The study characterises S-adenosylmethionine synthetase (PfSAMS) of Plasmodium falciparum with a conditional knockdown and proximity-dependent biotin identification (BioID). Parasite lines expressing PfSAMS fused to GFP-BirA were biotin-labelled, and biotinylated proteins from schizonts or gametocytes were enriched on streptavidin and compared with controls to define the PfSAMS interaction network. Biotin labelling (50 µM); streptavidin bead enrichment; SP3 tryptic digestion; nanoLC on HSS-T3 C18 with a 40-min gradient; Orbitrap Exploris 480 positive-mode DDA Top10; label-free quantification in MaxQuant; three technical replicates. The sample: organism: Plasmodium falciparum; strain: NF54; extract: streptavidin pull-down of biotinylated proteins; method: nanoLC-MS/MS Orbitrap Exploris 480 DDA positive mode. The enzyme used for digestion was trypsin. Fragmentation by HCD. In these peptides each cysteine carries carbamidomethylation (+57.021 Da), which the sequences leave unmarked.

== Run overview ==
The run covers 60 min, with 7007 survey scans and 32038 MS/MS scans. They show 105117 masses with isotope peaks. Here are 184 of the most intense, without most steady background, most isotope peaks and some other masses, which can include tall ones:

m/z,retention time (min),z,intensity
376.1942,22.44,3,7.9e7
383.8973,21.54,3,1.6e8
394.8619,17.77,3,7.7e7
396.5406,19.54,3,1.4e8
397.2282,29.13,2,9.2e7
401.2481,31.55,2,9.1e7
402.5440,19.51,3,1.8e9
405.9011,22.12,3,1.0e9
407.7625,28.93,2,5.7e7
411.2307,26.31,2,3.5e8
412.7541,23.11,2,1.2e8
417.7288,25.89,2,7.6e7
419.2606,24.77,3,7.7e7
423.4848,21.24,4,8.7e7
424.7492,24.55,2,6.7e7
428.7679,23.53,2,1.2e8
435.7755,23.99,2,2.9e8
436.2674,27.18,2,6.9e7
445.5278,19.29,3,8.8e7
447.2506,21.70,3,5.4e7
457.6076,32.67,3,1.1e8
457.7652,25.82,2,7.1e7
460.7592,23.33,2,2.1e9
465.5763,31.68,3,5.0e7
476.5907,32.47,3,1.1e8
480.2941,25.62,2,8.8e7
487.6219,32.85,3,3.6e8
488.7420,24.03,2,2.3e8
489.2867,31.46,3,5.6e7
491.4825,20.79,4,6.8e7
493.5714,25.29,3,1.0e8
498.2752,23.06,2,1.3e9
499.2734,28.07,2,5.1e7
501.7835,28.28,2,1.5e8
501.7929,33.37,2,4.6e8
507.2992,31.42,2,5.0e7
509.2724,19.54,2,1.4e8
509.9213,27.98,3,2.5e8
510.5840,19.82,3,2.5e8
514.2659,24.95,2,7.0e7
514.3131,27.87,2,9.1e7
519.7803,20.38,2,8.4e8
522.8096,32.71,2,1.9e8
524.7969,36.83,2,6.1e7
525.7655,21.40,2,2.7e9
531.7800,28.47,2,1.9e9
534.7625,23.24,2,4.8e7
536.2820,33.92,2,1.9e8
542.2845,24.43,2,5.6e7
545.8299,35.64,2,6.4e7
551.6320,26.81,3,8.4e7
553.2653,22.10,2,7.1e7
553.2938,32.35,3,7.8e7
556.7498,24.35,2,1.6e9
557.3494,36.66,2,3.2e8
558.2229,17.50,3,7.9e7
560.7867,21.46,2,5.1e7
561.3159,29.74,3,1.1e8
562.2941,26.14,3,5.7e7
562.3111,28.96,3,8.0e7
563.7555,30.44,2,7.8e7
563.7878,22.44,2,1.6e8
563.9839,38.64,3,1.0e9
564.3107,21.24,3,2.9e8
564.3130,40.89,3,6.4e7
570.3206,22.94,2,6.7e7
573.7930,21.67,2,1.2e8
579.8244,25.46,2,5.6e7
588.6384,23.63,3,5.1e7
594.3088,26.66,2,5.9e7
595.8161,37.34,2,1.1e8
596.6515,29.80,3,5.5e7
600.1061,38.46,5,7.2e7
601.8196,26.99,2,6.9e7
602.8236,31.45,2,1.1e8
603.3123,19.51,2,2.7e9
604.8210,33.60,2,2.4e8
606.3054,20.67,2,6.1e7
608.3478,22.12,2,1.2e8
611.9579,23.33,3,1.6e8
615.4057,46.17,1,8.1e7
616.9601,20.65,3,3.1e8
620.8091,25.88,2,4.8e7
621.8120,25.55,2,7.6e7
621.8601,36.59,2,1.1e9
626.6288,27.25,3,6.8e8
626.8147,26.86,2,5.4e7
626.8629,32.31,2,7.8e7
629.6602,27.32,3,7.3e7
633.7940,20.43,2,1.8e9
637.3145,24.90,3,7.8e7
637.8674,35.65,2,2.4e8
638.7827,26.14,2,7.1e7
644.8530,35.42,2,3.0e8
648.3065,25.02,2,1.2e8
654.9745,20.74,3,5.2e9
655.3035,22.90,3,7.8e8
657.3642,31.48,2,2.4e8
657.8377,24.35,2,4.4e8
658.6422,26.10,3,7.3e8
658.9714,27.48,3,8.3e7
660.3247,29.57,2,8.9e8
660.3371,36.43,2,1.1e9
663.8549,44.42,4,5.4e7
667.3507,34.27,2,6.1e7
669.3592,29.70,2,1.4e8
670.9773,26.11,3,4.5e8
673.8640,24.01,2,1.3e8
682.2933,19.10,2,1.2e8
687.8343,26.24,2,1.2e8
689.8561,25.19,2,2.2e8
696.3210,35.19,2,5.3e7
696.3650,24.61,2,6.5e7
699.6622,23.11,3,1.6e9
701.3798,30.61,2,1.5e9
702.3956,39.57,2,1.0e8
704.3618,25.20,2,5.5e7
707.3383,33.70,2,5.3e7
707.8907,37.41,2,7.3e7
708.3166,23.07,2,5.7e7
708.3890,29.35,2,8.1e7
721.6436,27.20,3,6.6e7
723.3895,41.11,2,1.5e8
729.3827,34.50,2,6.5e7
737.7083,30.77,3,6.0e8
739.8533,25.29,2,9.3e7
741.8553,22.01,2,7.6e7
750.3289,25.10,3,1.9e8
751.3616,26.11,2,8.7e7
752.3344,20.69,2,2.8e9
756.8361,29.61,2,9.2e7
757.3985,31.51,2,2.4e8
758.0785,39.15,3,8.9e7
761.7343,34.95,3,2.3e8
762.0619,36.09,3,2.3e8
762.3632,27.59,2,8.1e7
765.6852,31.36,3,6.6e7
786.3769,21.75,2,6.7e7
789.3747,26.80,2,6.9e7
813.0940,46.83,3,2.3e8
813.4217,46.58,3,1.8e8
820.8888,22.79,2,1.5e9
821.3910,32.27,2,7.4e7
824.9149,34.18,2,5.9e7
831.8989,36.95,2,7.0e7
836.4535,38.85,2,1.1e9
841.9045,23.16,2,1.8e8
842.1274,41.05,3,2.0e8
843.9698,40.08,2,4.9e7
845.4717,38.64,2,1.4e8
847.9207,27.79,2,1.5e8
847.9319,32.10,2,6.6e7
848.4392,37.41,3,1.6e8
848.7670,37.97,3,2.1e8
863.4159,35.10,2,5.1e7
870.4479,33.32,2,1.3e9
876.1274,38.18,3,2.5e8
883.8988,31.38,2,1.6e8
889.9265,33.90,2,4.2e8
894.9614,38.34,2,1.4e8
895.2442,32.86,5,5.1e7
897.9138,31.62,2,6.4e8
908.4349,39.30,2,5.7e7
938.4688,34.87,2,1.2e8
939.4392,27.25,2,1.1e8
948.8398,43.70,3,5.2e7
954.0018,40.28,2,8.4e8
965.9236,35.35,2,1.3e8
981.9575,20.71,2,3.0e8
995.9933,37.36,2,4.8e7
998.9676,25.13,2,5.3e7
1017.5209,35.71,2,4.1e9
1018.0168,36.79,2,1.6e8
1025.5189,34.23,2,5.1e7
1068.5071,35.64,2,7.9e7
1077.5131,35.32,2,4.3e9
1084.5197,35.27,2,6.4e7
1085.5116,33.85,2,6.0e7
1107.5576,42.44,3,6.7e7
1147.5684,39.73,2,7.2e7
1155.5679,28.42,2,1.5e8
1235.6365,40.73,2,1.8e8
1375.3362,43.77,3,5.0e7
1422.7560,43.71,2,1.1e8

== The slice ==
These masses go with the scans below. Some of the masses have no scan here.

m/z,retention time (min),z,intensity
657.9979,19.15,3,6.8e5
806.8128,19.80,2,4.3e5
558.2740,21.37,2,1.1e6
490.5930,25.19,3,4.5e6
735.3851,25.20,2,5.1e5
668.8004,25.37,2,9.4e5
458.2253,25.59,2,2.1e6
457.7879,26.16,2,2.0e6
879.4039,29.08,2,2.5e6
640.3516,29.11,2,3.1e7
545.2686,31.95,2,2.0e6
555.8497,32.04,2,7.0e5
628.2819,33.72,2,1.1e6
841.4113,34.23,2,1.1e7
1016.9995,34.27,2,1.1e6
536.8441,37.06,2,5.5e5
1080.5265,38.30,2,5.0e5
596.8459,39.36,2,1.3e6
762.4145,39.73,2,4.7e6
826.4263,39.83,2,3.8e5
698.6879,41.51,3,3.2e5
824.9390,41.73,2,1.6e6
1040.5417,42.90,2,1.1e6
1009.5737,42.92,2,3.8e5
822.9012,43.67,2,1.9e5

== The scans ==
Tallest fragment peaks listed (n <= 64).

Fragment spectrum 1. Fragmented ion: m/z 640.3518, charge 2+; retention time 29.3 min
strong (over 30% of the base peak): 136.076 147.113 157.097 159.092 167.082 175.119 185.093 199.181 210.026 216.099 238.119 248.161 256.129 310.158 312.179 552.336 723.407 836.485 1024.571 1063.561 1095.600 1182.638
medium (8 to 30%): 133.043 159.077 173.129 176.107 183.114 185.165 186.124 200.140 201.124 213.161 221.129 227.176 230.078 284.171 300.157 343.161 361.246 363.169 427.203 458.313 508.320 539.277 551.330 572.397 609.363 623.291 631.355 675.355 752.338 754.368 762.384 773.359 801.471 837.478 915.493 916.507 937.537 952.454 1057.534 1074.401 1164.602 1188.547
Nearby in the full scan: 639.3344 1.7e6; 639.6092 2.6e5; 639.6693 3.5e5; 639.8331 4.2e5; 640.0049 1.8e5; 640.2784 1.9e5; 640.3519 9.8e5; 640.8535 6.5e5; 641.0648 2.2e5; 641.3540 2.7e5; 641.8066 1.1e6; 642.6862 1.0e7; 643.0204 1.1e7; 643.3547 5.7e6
Peak annotations: no ion series assigned
Candidate sequences: no peptide assigned

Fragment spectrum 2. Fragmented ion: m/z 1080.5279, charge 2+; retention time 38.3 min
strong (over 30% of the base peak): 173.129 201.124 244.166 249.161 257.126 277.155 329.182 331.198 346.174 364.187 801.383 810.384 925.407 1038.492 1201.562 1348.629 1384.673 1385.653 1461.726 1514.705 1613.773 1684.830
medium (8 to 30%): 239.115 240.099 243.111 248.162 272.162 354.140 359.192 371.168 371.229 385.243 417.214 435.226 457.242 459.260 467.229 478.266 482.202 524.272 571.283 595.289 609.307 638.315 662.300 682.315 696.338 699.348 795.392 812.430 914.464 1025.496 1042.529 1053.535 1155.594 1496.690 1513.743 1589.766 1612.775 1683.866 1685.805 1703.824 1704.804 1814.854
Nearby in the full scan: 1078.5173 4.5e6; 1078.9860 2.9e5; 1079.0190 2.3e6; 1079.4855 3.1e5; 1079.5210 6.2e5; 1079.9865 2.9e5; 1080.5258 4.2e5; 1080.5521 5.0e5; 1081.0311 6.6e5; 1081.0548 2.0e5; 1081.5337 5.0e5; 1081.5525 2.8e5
Peak annotations:
- 244.166: y2 +PK
- 331.198: y3 +S
- 478.266: y4 +F
- 609.307: y5 +M
- 696.338: y6 +S
- 810.384: y7 +N
- 925.407: y8 +D
- 1038.492: y9 +L
- 1201.562: y10 +Y
- 1348.629: y11 +F
- 1461.726: y12 +L
- 1589.766: y13 +Q
- 795.392: y13(2+)
- 1703.824: y14 +N
- 201.124: b2 +SI
- 329.182: b3 +Q
- 457.242: b4 +Q
- 571.283: b5 +N
- 699.348: b6 +Q
- 812.430: b7 +L
- 1685.805: y14-18
- 1814.854: y15-17
- 682.315: b6-17
- 173.129: a2
- 243.111: int QN
- 257.126: int QQ
- 371.168: int QQN
Candidate sequences:
1) SIQQNQLFYLDNSMFSPK (high)
Another precursor seems to contribute: YLSIAVENDIQIYNFETK [z=2] - y2 248.162, b2 277.155, b3 364.187, y4 524.272, y5 638.315, y6 801.383, y7 914.464, y8 1042.529, y11 1384.673

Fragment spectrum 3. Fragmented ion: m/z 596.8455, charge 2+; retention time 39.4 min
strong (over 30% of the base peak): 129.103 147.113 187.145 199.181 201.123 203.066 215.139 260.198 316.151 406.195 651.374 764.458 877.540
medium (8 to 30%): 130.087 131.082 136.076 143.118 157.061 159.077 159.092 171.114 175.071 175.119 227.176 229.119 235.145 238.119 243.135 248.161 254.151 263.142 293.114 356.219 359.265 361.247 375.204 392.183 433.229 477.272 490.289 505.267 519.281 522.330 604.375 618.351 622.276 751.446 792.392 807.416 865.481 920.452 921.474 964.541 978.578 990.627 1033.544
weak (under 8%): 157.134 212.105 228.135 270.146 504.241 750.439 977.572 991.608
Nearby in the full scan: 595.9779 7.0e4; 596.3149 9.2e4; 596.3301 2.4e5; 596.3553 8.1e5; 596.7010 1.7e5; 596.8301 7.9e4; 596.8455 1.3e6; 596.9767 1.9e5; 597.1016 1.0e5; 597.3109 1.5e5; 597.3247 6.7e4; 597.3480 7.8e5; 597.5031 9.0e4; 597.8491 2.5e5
Peak annotations:
- 147.113: y1 +K
- 260.198: y2 +L
- 359.265: y3 +V
- 522.330: y4 +Y
- 651.374: y5 +E
- 764.458: y6 +L
- 877.540: y7 +I
- 990.627: y8 +I
- 203.066: b2 +SD
- 316.151: b3 +I
- 129.103: y1-18
- 130.087: y1-17
- 175.071: a2
- 356.219: int ILE
- 392.183: int EYV
- 406.195: int LEY
- 505.267: int LEYV
- 519.281: int ILEY
- 136.076: Y immonium
Candidate sequences:
1) SDIILEYVLK (high)
Another precursor seems to contribute: TLLNFIEITK [z=2] - b2 215.139, y2 248.161, y3 361.247, y4 490.289, y6 750.439, y8 977.572

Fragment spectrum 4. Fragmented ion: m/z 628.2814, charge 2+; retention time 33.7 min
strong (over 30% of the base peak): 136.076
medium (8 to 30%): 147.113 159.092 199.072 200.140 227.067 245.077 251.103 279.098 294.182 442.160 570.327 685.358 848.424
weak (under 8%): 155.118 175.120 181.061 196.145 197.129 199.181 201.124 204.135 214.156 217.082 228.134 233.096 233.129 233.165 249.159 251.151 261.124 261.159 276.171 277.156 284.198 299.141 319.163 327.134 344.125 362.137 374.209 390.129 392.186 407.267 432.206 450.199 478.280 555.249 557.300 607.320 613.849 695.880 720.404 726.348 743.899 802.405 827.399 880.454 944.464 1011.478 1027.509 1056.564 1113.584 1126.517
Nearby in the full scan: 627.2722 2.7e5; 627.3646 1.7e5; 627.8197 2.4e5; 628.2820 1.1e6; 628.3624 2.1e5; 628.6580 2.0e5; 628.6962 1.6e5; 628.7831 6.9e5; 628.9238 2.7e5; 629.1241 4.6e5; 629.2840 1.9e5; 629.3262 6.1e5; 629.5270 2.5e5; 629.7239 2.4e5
Peak annotations:
- 147.113: y1 +K
- 294.182: y2 +F
- 407.267: y3 +L
- 570.327: y4 +Y
- 685.358: y5 +D
- 848.424: y6 +Y
- 1011.478: y7 +Y
- 1126.517: y8 +D
- 245.077: b2 +ED
- 276.171: y2-18
- 277.156: y2-17
- 555.249: y8-17(2+)
- 227.067: b2-18
- 390.129: b3-18
- 217.082: a2
- 233.165: int LF-28
- 251.103: int DY-28
- 261.159: int LF
- 279.098: int DY
- 299.141: int YY-28
- 327.134: int YY
- 392.186: int DYL
- 442.160: int DYY
- 136.076: Y immonium
Candidate sequences:
1) EDYYDYLFK (high)

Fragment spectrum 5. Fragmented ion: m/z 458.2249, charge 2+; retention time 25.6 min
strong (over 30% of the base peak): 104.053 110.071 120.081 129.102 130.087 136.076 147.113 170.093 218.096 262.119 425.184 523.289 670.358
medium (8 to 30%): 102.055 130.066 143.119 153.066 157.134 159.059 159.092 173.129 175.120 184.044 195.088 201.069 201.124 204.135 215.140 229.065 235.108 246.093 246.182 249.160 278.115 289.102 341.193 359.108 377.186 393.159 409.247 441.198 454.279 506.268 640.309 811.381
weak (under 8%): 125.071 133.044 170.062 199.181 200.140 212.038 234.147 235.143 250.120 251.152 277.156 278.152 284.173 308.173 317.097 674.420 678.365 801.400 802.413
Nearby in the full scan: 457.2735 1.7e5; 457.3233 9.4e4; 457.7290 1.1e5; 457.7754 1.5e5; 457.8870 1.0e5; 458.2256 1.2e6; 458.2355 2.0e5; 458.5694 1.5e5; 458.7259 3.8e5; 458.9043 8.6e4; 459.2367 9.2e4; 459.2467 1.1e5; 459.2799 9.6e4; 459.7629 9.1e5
Peak annotations:
- 147.113: y1 +K
- 246.182: y2 +V
- 409.247: y3 +Y
- 523.289: y4 +N
- 670.358: y5 +F
- 801.400: y6 +M
- 246.093: b2 +NM
- 393.159: b3 +F
- 129.102: y1-18
- 130.087: y1-17
- 506.268: y4-17
- 229.065: b2-17
- 218.096: a2
- 250.120: int NY-28
- 262.119: int FN
- 278.115: int NY
- 377.186: int NYV
- 425.184: int FNY
- 104.053: M immonium
- 120.081: F immonium
- 136.076: Y immonium
Candidate sequences:
1) NMFNYVK (high)

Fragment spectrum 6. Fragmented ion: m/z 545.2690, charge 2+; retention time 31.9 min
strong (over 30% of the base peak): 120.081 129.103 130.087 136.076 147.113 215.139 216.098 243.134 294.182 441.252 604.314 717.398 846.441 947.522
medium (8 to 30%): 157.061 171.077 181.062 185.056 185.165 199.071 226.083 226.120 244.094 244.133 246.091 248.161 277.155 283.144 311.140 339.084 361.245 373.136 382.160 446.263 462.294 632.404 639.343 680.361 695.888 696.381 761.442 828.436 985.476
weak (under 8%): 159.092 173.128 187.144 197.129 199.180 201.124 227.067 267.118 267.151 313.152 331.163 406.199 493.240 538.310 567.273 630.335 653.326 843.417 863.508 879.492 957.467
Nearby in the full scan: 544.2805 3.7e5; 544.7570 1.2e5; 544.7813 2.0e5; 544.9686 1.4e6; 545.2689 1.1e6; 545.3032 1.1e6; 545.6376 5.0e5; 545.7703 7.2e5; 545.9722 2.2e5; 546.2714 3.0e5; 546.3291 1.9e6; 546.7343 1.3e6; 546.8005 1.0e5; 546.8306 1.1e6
Peak annotations:
- 147.113: y1 +K
- 294.182: y2 +F
- 441.252: y3 +F
- 604.314: y4 +Y
- 717.398: y5 +L
- 846.441: y6 +E
- 244.094: b2 +NE
- 373.136: b3 +E
- 129.103: y1-18
- 130.087: y1-17
- 277.155: y2-17
- 828.436: y6-18
- 957.467: y7-18
- 226.083: b2-18
- 227.067: b2-17
- 216.098: a2
- 283.144: int YF-28
- 311.140: int YF
- 406.199: int ELY
- 120.081: F immonium
- 136.076: Y immonium
Candidate sequences:
1) NEELYFFK (high)
Another precursor seems to contribute: LEISDKWEGITLTK [z=3] - b2 243.134, y2 248.161, y3 361.245, y4 462.294, y6 632.404, y7 761.442, y8 947.522

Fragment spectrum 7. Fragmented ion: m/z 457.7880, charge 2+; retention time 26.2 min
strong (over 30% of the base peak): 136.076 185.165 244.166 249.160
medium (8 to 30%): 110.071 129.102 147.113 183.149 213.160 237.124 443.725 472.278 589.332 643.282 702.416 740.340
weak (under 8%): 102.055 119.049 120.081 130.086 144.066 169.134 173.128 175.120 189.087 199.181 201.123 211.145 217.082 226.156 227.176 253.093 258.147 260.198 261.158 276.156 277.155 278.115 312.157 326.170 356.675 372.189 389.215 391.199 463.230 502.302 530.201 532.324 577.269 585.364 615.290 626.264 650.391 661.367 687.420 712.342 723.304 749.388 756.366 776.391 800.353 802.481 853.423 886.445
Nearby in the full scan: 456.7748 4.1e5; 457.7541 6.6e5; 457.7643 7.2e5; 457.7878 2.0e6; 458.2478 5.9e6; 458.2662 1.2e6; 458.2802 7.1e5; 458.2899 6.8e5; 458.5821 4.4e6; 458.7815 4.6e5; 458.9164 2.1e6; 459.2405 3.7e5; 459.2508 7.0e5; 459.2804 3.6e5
Peak annotations:
- 147.113: y1 +K
- 261.158: y2 +N
- 389.215: y3 +Q
- 502.302: y4 +L
- 589.332: y5 +S
- 702.416: y6 +L
- 213.160: b2 +LV
- 129.102: y1-18
- 130.086: y1-17
- 372.189: y3-17
- 185.165: a2
Candidate sequences:
1) LVLSLQNK (high)

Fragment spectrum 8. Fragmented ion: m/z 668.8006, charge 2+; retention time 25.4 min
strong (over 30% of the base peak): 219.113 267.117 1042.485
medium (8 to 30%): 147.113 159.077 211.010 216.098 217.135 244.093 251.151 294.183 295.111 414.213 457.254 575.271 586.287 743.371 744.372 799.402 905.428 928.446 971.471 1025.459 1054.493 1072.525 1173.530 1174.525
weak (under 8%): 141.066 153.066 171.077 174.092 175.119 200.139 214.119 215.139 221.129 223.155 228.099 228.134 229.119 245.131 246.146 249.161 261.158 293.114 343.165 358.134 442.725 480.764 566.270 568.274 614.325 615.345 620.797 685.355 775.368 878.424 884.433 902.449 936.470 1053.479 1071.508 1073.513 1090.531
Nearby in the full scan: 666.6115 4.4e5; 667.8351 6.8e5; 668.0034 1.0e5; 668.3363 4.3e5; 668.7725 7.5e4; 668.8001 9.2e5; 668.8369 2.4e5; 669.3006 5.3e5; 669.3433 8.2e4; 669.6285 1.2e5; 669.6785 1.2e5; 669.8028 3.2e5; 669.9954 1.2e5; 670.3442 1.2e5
Peak annotations:
- 147.113: y1 +K
- 294.183: y2 +F
- 586.287: y4 +EY
- 685.355: y5 +V
- 799.402: y6 +N
- 928.446: y7 +E
- 1042.485: y8 +N
- 1173.530: y9 +M
- 295.111: b2 +YM
- 568.274: y4-18
- 1025.459: y8-17
- 267.117: a2
- 358.134: int NEN
- 1174.525: y9+i
Candidate sequences:
1) YMNENVEYFK (high)

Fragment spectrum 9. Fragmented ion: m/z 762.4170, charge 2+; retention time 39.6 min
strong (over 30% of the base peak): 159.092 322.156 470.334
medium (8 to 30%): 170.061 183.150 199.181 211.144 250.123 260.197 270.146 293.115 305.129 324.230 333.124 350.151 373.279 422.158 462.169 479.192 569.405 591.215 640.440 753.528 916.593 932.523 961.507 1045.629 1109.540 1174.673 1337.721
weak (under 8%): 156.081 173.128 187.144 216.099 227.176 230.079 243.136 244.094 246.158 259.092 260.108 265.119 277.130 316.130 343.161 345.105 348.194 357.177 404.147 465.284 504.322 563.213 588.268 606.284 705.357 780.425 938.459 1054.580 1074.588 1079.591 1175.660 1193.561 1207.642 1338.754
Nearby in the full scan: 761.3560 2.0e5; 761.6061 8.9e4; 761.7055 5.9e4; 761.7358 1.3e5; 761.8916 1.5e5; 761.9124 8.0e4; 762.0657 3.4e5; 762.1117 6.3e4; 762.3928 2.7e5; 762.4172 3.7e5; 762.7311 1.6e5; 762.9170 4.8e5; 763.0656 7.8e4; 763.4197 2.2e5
Peak annotations:
- 260.197: y2 +IK
- 373.279: y3 +I
- 470.334: y4 +P
- 569.405: y5 +V
- 640.440: y6 +A
- 753.528: y7 +L
- 916.593: y8 +Y
- 1045.629: y9 +E
- 1174.673: y10 +E
- 1337.721: y11 +Y
- 350.151: b2 +WY
- 479.192: b3 +E
- 322.156: a2
- 183.150: int PI-28
- 199.181: int II-28
- 211.144: int PI
- 227.176: int II
- 259.092: int EE
- 265.119: int YE-28
- 293.115: int YE
- 324.230: int PII
- 348.194: int YLA
- 404.147: int YEE-18
- 422.158: int YEE
- 159.092: W immonium
Candidate sequences:
1) WYEEYLAVPIIK (high)

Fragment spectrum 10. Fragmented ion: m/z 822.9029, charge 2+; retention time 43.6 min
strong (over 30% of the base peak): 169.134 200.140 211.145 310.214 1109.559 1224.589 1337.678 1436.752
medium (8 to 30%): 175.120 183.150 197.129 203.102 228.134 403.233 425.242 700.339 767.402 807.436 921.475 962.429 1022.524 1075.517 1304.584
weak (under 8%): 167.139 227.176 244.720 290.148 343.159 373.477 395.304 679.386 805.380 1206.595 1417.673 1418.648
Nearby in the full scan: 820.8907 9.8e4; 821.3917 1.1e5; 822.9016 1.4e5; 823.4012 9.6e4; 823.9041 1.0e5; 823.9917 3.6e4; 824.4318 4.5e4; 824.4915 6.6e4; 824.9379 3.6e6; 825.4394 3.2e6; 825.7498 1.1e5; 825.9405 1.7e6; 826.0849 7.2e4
Peak annotations:
- 700.339: y5
- 962.429: y7 +FD
- 1075.517: y8 +L
- 1304.584: y10 +ND
- 1417.673: y11 +L
- 228.134: b2 +NI
- 200.140: a2
Candidate sequences:
1) NILNDLFDNEYFK (fairly high)

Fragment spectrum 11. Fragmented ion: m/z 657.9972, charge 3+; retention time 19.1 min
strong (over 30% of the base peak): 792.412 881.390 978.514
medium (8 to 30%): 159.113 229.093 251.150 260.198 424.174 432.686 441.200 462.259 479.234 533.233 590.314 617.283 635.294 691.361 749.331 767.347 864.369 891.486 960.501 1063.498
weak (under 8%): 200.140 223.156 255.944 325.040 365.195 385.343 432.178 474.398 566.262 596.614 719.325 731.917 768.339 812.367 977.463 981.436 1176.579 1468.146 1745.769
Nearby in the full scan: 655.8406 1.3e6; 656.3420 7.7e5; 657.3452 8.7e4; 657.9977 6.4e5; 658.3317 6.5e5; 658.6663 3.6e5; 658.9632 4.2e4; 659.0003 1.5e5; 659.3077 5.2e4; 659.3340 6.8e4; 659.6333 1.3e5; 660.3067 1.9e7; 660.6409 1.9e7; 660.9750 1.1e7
Peak annotations:
- 260.198: y2 +IK
- 462.259: y4 +SD
- 590.314: y5 +Q
- 691.361: y6 +T
- 792.412: y7 +T
- 891.486: y8 +V
- 978.514: y9 +S
- 251.150: b2 +LH
- 365.195: b3 +N
- 479.234: b4 +N
- 566.262: b5 +S
- 767.347: b7 +SN
- 881.390: b8 +N
- 441.200: b8(2+)
- 960.501: y9-18
- 635.294: b6-18
- 749.331: b7-18
- 864.369: b8-17
- 432.686: b8-17(2+)
- 977.463: b9-17
- 1063.498: b10-18
- 223.156: a2
- 229.093: int NN
Candidate sequences:
1) LHNNSSNNISVTTQSDIK (high)

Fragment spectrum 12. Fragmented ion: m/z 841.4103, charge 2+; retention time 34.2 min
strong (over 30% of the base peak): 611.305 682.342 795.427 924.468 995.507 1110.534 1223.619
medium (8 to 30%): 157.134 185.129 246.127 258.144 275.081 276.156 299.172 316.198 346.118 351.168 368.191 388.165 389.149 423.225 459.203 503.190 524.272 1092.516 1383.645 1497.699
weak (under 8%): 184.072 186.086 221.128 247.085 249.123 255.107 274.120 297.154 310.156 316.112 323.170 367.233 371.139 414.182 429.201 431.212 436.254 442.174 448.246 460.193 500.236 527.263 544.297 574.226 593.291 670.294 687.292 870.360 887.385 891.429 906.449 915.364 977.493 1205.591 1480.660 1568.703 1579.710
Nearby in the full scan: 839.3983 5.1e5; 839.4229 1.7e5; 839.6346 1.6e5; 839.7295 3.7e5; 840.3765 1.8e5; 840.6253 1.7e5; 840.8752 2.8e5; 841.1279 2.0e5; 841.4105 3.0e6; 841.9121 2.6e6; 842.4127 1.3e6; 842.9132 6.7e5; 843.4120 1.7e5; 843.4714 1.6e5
Peak annotations:
- 276.156: y2 +EK
- 423.225: y3 +F
- 524.272: y4 +T
- 611.305: y5 +S
- 682.342: y6 +A
- 795.427: y7 +I
- 924.468: y8 +E
- 995.507: y9 +A
- 1110.534: y10 +D
- 1223.619: y11 +L
- 1383.645: y12 +C
- 1497.699: y13 +N
- 185.129: b2 +LA
- 299.172: b3 +N
- 459.203: b4 +C
- 258.144: y2-18
- 593.291: y5-18
- 977.493: y9-18
- 1092.516: y10-18
- 1480.660: y13-17
- 442.174: b4-17
- 670.294: b6-17
- 870.360: b8-17
- 157.134: a2
- 186.086: int AN
- 221.128: int TF-28
- 246.127: int CL-28
- 247.085: int NC-28
- 249.123: int TF
- 274.120: int CL
- 275.081: int NC
- 316.112: int DAE
- 346.118: int ANC
- 388.165: int NCL
- 389.149: int CLD
- 429.201: int LDAE
- 503.190: int NCLD
Candidate sequences:
1) LANCLDAEIASTFEK (high)

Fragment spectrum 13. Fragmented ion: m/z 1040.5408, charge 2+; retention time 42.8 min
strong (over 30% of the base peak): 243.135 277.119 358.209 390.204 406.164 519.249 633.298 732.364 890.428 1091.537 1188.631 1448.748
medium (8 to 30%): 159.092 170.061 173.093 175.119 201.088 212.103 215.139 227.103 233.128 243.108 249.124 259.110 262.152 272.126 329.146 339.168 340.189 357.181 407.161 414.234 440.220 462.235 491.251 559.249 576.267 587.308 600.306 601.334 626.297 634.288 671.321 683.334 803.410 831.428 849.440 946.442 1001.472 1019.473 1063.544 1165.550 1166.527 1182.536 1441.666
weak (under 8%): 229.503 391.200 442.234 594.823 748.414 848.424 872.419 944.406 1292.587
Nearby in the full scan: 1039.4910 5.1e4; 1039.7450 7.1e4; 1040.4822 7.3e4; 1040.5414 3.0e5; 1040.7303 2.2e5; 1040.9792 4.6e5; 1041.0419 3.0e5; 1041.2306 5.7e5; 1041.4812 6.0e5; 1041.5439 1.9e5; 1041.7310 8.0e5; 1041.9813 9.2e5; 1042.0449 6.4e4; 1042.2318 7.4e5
Peak annotations:
- 358.209: y3 +PNK
- 601.334: y6 +SGV
- 1188.631: y11
- 594.823: y11(2+)
- 1448.748: y13 +PY
- 243.135: b2 +IE
- 390.204: b3 +F
- 519.249: b4 +E
- 215.139: a2
- 491.251: a4
- 340.189: int EIP
- 391.200: int FSGV
- 406.164: int EFE
- 600.306: int PYPEL
Candidate sequences:
1) IEFEIPYPELTFSGVPNK (fairly high)

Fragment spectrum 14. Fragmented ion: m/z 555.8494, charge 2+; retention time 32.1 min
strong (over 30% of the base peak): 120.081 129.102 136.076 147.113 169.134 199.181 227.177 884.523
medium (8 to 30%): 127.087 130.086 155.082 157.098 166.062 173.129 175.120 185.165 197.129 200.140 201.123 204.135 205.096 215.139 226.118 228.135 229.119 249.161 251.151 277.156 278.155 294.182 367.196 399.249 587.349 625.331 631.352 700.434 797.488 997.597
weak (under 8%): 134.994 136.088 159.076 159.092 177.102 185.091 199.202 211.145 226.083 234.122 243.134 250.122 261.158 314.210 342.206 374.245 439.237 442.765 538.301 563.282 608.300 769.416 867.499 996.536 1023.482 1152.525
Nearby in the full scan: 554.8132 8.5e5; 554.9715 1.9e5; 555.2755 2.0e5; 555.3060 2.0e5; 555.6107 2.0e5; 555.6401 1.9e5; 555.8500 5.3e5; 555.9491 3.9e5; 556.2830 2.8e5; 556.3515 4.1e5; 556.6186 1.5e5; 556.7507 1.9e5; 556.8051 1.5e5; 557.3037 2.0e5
Peak annotations:
- 147.113: y1 +K
- 587.349: y5
- 294.182: y5(2+)
- 700.434: y6 +I
- 797.488: y7 +P
- 399.249: y7(2+)
- 884.523: y8 +S
- 442.765: y8(2+)
- 997.597: y9 +I
- 227.177: b2 +II
- 314.210: b3 +S
- 129.102: y1-18
- 130.086: y1-17
- 342.206: y6-17(2+)
- 867.499: y8-17
- 199.181: a2
- 538.301: int PINNV
Candidate sequences:
1) IISPINNVLK (high)

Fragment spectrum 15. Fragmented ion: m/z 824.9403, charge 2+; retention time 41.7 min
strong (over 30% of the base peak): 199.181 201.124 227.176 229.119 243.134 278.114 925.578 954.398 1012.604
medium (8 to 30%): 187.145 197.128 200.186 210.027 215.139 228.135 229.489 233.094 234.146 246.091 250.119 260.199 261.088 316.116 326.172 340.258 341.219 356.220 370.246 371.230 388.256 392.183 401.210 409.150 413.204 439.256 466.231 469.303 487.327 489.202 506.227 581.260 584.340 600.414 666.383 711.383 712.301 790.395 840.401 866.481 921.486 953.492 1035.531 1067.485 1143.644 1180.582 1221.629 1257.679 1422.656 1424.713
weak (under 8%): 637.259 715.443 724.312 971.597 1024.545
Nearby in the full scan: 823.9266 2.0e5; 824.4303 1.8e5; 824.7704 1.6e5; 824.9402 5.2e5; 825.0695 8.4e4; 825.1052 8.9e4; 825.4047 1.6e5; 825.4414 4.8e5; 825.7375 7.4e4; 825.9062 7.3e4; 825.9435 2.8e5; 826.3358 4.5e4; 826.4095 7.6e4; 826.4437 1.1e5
Peak annotations:
- 260.199: y2 +IK
- 388.256: y3 +Q
- 487.327: y4 +V
- 600.414: y5 +I
- 715.443: y6 +D
- 925.578: y8 +PL
- 1012.604: y9 +S
- 1143.644: y10 +M
- 1257.679: y11 +N
- 229.119: b2 +DI
- 392.183: b3 +Y
- 506.227: b4 +N
- 637.259: b5 +M
- 370.246: y3-18
- 371.230: y3-17
- 489.202: b4-17
- 201.124: a2
- 326.172: int PLD
- 341.219: int IVQ
- 413.204: int SPLD
- 439.256: int PLDI
- 666.383: int PLDIVQ
Candidate sequences:
1) DIYNMSPLDIVQIK (high)

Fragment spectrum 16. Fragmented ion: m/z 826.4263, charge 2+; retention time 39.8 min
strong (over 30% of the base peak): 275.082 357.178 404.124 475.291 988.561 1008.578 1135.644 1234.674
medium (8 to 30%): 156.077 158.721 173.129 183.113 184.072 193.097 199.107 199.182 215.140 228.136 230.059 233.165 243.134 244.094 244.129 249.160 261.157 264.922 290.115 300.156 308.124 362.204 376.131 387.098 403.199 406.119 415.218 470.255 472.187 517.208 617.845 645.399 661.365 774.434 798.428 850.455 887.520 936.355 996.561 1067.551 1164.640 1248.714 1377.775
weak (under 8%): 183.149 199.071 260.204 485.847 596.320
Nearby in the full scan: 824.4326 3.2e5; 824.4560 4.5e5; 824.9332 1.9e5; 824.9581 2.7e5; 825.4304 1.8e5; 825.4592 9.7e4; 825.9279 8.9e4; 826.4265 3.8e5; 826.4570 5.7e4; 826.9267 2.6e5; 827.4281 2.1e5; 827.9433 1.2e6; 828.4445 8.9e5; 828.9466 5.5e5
Peak annotations:
- 261.157: y2 +NK
- 362.204: y3 +T
- 475.291: y4 +I
- 645.399: y6 +AV
- 774.434: y7 +E
- 887.520: y8 +I
- 988.561: y9 +T
- 1135.644: y10 +F
- 1248.714: y11 +L
- 1377.775: y12 +E
- 275.082: b2 +CN
- 404.124: b3 +E
- 517.208: b4 +L
- 244.129: y2-17
- 387.098: b3-17
- 376.131: a3
- 215.140: int TI
- 243.134: int EL
- 244.094: int NE
- 300.156: int EAV
- 357.178: int NEL
- 415.218: int TIEA
Candidate sequences:
1) CNELFTIEAVITNK (high)

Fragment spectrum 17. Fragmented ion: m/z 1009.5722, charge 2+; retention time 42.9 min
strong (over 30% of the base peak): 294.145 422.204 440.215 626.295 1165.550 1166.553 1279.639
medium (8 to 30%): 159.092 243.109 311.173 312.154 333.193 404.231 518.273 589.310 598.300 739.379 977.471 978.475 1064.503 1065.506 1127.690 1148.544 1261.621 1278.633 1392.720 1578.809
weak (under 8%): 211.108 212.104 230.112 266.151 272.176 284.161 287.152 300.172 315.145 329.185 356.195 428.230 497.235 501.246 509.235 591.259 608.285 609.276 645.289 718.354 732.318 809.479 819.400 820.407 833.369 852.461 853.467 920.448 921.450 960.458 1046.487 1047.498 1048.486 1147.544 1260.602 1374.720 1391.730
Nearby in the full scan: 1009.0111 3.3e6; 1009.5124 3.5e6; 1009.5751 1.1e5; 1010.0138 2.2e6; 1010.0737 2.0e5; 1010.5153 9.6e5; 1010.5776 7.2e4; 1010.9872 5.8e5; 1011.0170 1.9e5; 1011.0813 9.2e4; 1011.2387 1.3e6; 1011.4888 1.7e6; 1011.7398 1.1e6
Peak annotations:
- 1127.690: y10
- 243.109: b2 +NQ
- 356.195: b3 +I
- 501.246: b4-18
Candidate sequences:
1) NQIYTTAVPLIVAINPYK (low)

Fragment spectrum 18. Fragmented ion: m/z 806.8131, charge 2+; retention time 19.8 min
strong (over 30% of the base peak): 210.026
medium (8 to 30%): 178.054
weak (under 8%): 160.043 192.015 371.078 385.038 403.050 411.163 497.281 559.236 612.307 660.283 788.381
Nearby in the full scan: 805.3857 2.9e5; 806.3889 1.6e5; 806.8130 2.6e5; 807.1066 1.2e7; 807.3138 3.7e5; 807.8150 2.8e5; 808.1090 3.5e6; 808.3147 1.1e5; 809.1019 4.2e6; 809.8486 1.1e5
Peak annotations: no ion series assigned
Candidate sequences:
1) CNNNNYYYDNMK (low)

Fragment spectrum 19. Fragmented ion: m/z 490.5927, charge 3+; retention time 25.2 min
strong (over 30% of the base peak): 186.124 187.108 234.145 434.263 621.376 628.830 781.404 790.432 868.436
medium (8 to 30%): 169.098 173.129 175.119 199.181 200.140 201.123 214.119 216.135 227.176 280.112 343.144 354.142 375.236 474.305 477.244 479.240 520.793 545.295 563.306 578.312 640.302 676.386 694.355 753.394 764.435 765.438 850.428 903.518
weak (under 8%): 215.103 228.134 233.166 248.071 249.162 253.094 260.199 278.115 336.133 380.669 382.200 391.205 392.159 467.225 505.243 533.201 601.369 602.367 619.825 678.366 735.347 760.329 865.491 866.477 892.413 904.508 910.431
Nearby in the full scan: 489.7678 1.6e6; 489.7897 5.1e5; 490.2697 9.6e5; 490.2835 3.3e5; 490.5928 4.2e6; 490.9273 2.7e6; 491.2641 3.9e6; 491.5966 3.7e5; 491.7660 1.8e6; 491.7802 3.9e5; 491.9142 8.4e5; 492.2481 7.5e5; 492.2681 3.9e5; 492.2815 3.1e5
Peak annotations:
- 234.145: y2 +SK
- 434.263: y4 +SI
- 563.306: y5 +E
- 676.386: y6 +I
- 790.432: y7 +N
- 903.518: y8 +I
- 520.793: y9(2+) +H
- 578.312: y10(2+) +D
- 628.830: y11(2+) +T
- 678.366: y12(2+) +V
- 214.119: b2 +NV
- 216.135: y2-18
- 545.295: y5-18
- 619.825: y11-18(2+)
- 186.124: a2
- 336.133: int TDH-18
- 354.142: int TDH
- 467.225: int TDHI
Candidate sequences:
1) NVTDHINIESISK (high)
Another precursor seems to contribute: ISCFVTVR [z=2] - y1 175.119, b2 201.123, y3 375.236, y4 474.305, y5 621.376, y6 781.404, y7 868.436

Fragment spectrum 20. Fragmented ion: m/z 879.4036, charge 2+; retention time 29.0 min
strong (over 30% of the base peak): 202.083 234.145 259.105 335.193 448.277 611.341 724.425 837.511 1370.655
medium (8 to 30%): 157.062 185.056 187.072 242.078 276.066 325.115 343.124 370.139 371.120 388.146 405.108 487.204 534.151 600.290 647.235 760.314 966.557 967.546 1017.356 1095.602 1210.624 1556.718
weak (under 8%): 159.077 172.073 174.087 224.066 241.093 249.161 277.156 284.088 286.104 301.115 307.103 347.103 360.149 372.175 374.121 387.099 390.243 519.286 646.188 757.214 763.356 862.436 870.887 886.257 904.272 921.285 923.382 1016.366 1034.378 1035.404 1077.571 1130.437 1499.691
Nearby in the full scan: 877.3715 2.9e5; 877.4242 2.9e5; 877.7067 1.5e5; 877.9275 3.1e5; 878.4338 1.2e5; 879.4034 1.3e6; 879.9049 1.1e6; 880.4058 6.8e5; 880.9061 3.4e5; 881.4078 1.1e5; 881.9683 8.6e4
Peak annotations:
- 234.145: y2 +SK
- 335.193: y3 +T
- 448.277: y4 +I
- 611.341: y5 +Y
- 724.425: y6 +I
- 837.511: y7 +L
- 966.557: y8 +E
- 1095.602: y9 +E
- 1210.624: y10 +D
- 1370.655: y11 +C
- 1499.691: y12 +E
- 1556.718: y13 +G
- 202.083: b2 +SN
- 259.105: b3 +G
- 388.146: b4 +E
- 921.285: b8
- 1034.378: b9 +L
- 185.056: b2-17
- 241.093: b3-18
- 242.078: b3-17
- 370.139: b4-18
- 371.120: b4-17
- 904.272: b8-17
- 1016.366: b9-18
- 1017.356: b9-17
- 1130.437: b10-17
- 174.087: a2
- 360.149: a4
- 870.887: precursor-17(2+)
- 159.077: int GE-28
- 172.073: int NG
- 187.072: int GE
- 249.161: int IY-28
- 276.066: int CD
- 277.156: int IY
- 301.115: int NGE
- 347.103: int GEC
- 372.175: int EEL
- 374.121: int DEE
- 387.099: int ECD-18
- 390.243: int LIY
- 405.108: int ECD
- 487.204: int DEEL
- 519.286: int ELIY
- 534.151: int ECDE
Candidate sequences:
1) SNGECDEELIYITSK (high)

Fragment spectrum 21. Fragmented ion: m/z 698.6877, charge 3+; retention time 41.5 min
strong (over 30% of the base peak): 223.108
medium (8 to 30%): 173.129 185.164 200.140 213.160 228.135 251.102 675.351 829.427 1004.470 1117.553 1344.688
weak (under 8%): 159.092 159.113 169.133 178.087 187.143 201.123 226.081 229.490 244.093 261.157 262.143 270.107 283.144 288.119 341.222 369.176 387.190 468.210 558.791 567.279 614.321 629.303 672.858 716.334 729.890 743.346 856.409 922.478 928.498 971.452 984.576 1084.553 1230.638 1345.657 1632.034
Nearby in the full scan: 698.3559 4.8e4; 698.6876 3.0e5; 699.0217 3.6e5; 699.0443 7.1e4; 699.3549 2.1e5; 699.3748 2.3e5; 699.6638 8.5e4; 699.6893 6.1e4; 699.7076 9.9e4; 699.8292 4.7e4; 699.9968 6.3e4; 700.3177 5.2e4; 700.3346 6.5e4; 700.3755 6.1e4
Peak annotations:
- 262.143: y2 +DK
- 675.351: y5 +HYI
- 1004.470: y8 +DVD
- 1117.553: y9 +I
- 1230.638: y10 +I
- 1344.688: y11 +N
- 829.427: y14(2+) +TVL
- 922.478: y16(2+) +AD
- 251.102: b2 +SY
- 223.108: a2
- 173.129: int TV-28
- 185.164: int VL-28
- 200.140: int LN-28
- 201.123: int TV
- 213.160: int VL
- 228.135: int LN
- 270.107: int ADT-18
- 288.119: int ADT
- 387.190: int ADTV
Candidate sequences:
1) SYADTVLNIIDVDHYIDK (fairly high)

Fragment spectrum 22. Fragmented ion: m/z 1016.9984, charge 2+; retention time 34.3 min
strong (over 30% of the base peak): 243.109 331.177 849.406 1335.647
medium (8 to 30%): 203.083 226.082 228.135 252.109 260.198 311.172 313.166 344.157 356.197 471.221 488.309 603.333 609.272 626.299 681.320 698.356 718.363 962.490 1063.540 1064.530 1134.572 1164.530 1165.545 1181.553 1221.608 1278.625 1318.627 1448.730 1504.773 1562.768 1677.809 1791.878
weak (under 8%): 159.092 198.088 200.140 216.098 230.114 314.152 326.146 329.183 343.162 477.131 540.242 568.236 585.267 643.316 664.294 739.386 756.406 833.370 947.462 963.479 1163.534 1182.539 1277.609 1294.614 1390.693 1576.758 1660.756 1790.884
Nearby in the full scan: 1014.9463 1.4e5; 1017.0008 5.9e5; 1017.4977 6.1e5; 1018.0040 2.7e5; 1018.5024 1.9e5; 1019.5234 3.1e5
Peak annotations:
- 260.198: y2 +IK
- 488.309: y4 +DL
- 603.333: y5 +D
- 718.363: y6 +D
- 849.406: y7 +M
- 962.490: y8 +I
- 1063.540: y9 +T
- 1134.572: y10 +A
- 1221.608: y11 +S
- 1335.647: y12 +N
- 1448.730: y13 +L
- 1562.768: y14 +N
- 1677.809: y15 +D
- 1790.884: y16 +I
- 243.109: b2 +NQ
- 356.197: b3 +I
- 471.221: b4 +D
- 585.267: b5 +N
- 698.356: b6 +L
- 1318.627: y12-17
- 226.082: b2-17
- 568.236: b5-17
- 681.320: b6-17
- 200.140: int NL-28
- 228.135: int NL
- 343.162: int IDN
- 477.131: int MDDD
- 1791.878: y16+i
Candidate sequences:
1) NQIDNLNSATIMDDDLIK (high)

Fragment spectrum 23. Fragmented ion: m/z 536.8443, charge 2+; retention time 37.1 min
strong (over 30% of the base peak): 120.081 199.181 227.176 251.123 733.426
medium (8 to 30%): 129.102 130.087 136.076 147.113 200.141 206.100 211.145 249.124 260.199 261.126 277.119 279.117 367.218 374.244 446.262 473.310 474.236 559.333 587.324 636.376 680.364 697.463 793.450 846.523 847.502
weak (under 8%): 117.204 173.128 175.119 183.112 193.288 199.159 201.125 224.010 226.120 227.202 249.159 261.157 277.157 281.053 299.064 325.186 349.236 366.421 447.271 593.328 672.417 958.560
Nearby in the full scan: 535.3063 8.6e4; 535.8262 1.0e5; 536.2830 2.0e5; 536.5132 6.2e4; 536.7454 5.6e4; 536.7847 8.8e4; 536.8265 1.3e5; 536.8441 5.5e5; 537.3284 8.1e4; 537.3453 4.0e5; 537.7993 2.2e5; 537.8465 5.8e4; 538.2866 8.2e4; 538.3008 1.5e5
Peak annotations:
- 147.113: y1 +K
- 260.199: y2 +L
- 374.244: y3 +N
- 473.310: y4 +V
- 636.376: y5 +Y
- 733.426: y6 +P
- 367.218: y6(2+)
- 846.523: y7 +L
- 227.176: b2 +LI
- 129.102: y1-18
- 130.087: y1-17
- 199.181: a2
- 211.145: int LP
- 261.126: int PY
- 474.236: int PYVN
- 587.324: int PYVNL
- 136.076: Y immonium
Candidate sequences:
1) LILPYVNLK (high)

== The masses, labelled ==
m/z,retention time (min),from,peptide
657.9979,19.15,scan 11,LHNNSSNNISVTTQSDIK
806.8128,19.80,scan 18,CNNNNYYYDNMK (only a guess)
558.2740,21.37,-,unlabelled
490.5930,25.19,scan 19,NVTDHINIESISK
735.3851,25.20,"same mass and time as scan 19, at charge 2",NVTDHINIESISK
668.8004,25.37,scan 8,YMNENVEYFK
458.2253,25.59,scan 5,NMFNYVK
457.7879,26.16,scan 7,LVLSLQNK
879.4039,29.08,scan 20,SNGECDEELIYITSK
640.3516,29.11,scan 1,unlabelled
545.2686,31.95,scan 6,NEELYFFK
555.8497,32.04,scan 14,IISPINNVLK
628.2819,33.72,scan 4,EDYYDYLFK
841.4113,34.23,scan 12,LANCLDAEIASTFEK
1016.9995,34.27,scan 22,NQIDNLNSATIMDDDLIK
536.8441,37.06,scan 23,LILPYVNLK
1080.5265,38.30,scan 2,SIQQNQLFYLDNSMFSPK
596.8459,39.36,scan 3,SDIILEYVLK
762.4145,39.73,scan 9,WYEEYLAVPIIK
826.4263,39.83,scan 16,CNELFTIEAVITNK
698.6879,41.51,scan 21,SYADTVLNIIDVDHYIDK
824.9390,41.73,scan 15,DIYNMSPLDIVQIK
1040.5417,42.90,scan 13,IEFEIPYPELTFSGVPNK
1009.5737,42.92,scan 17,NQIYTTAVPLIVAINPYK (only a guess)
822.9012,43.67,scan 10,NILNDLFDNEYFK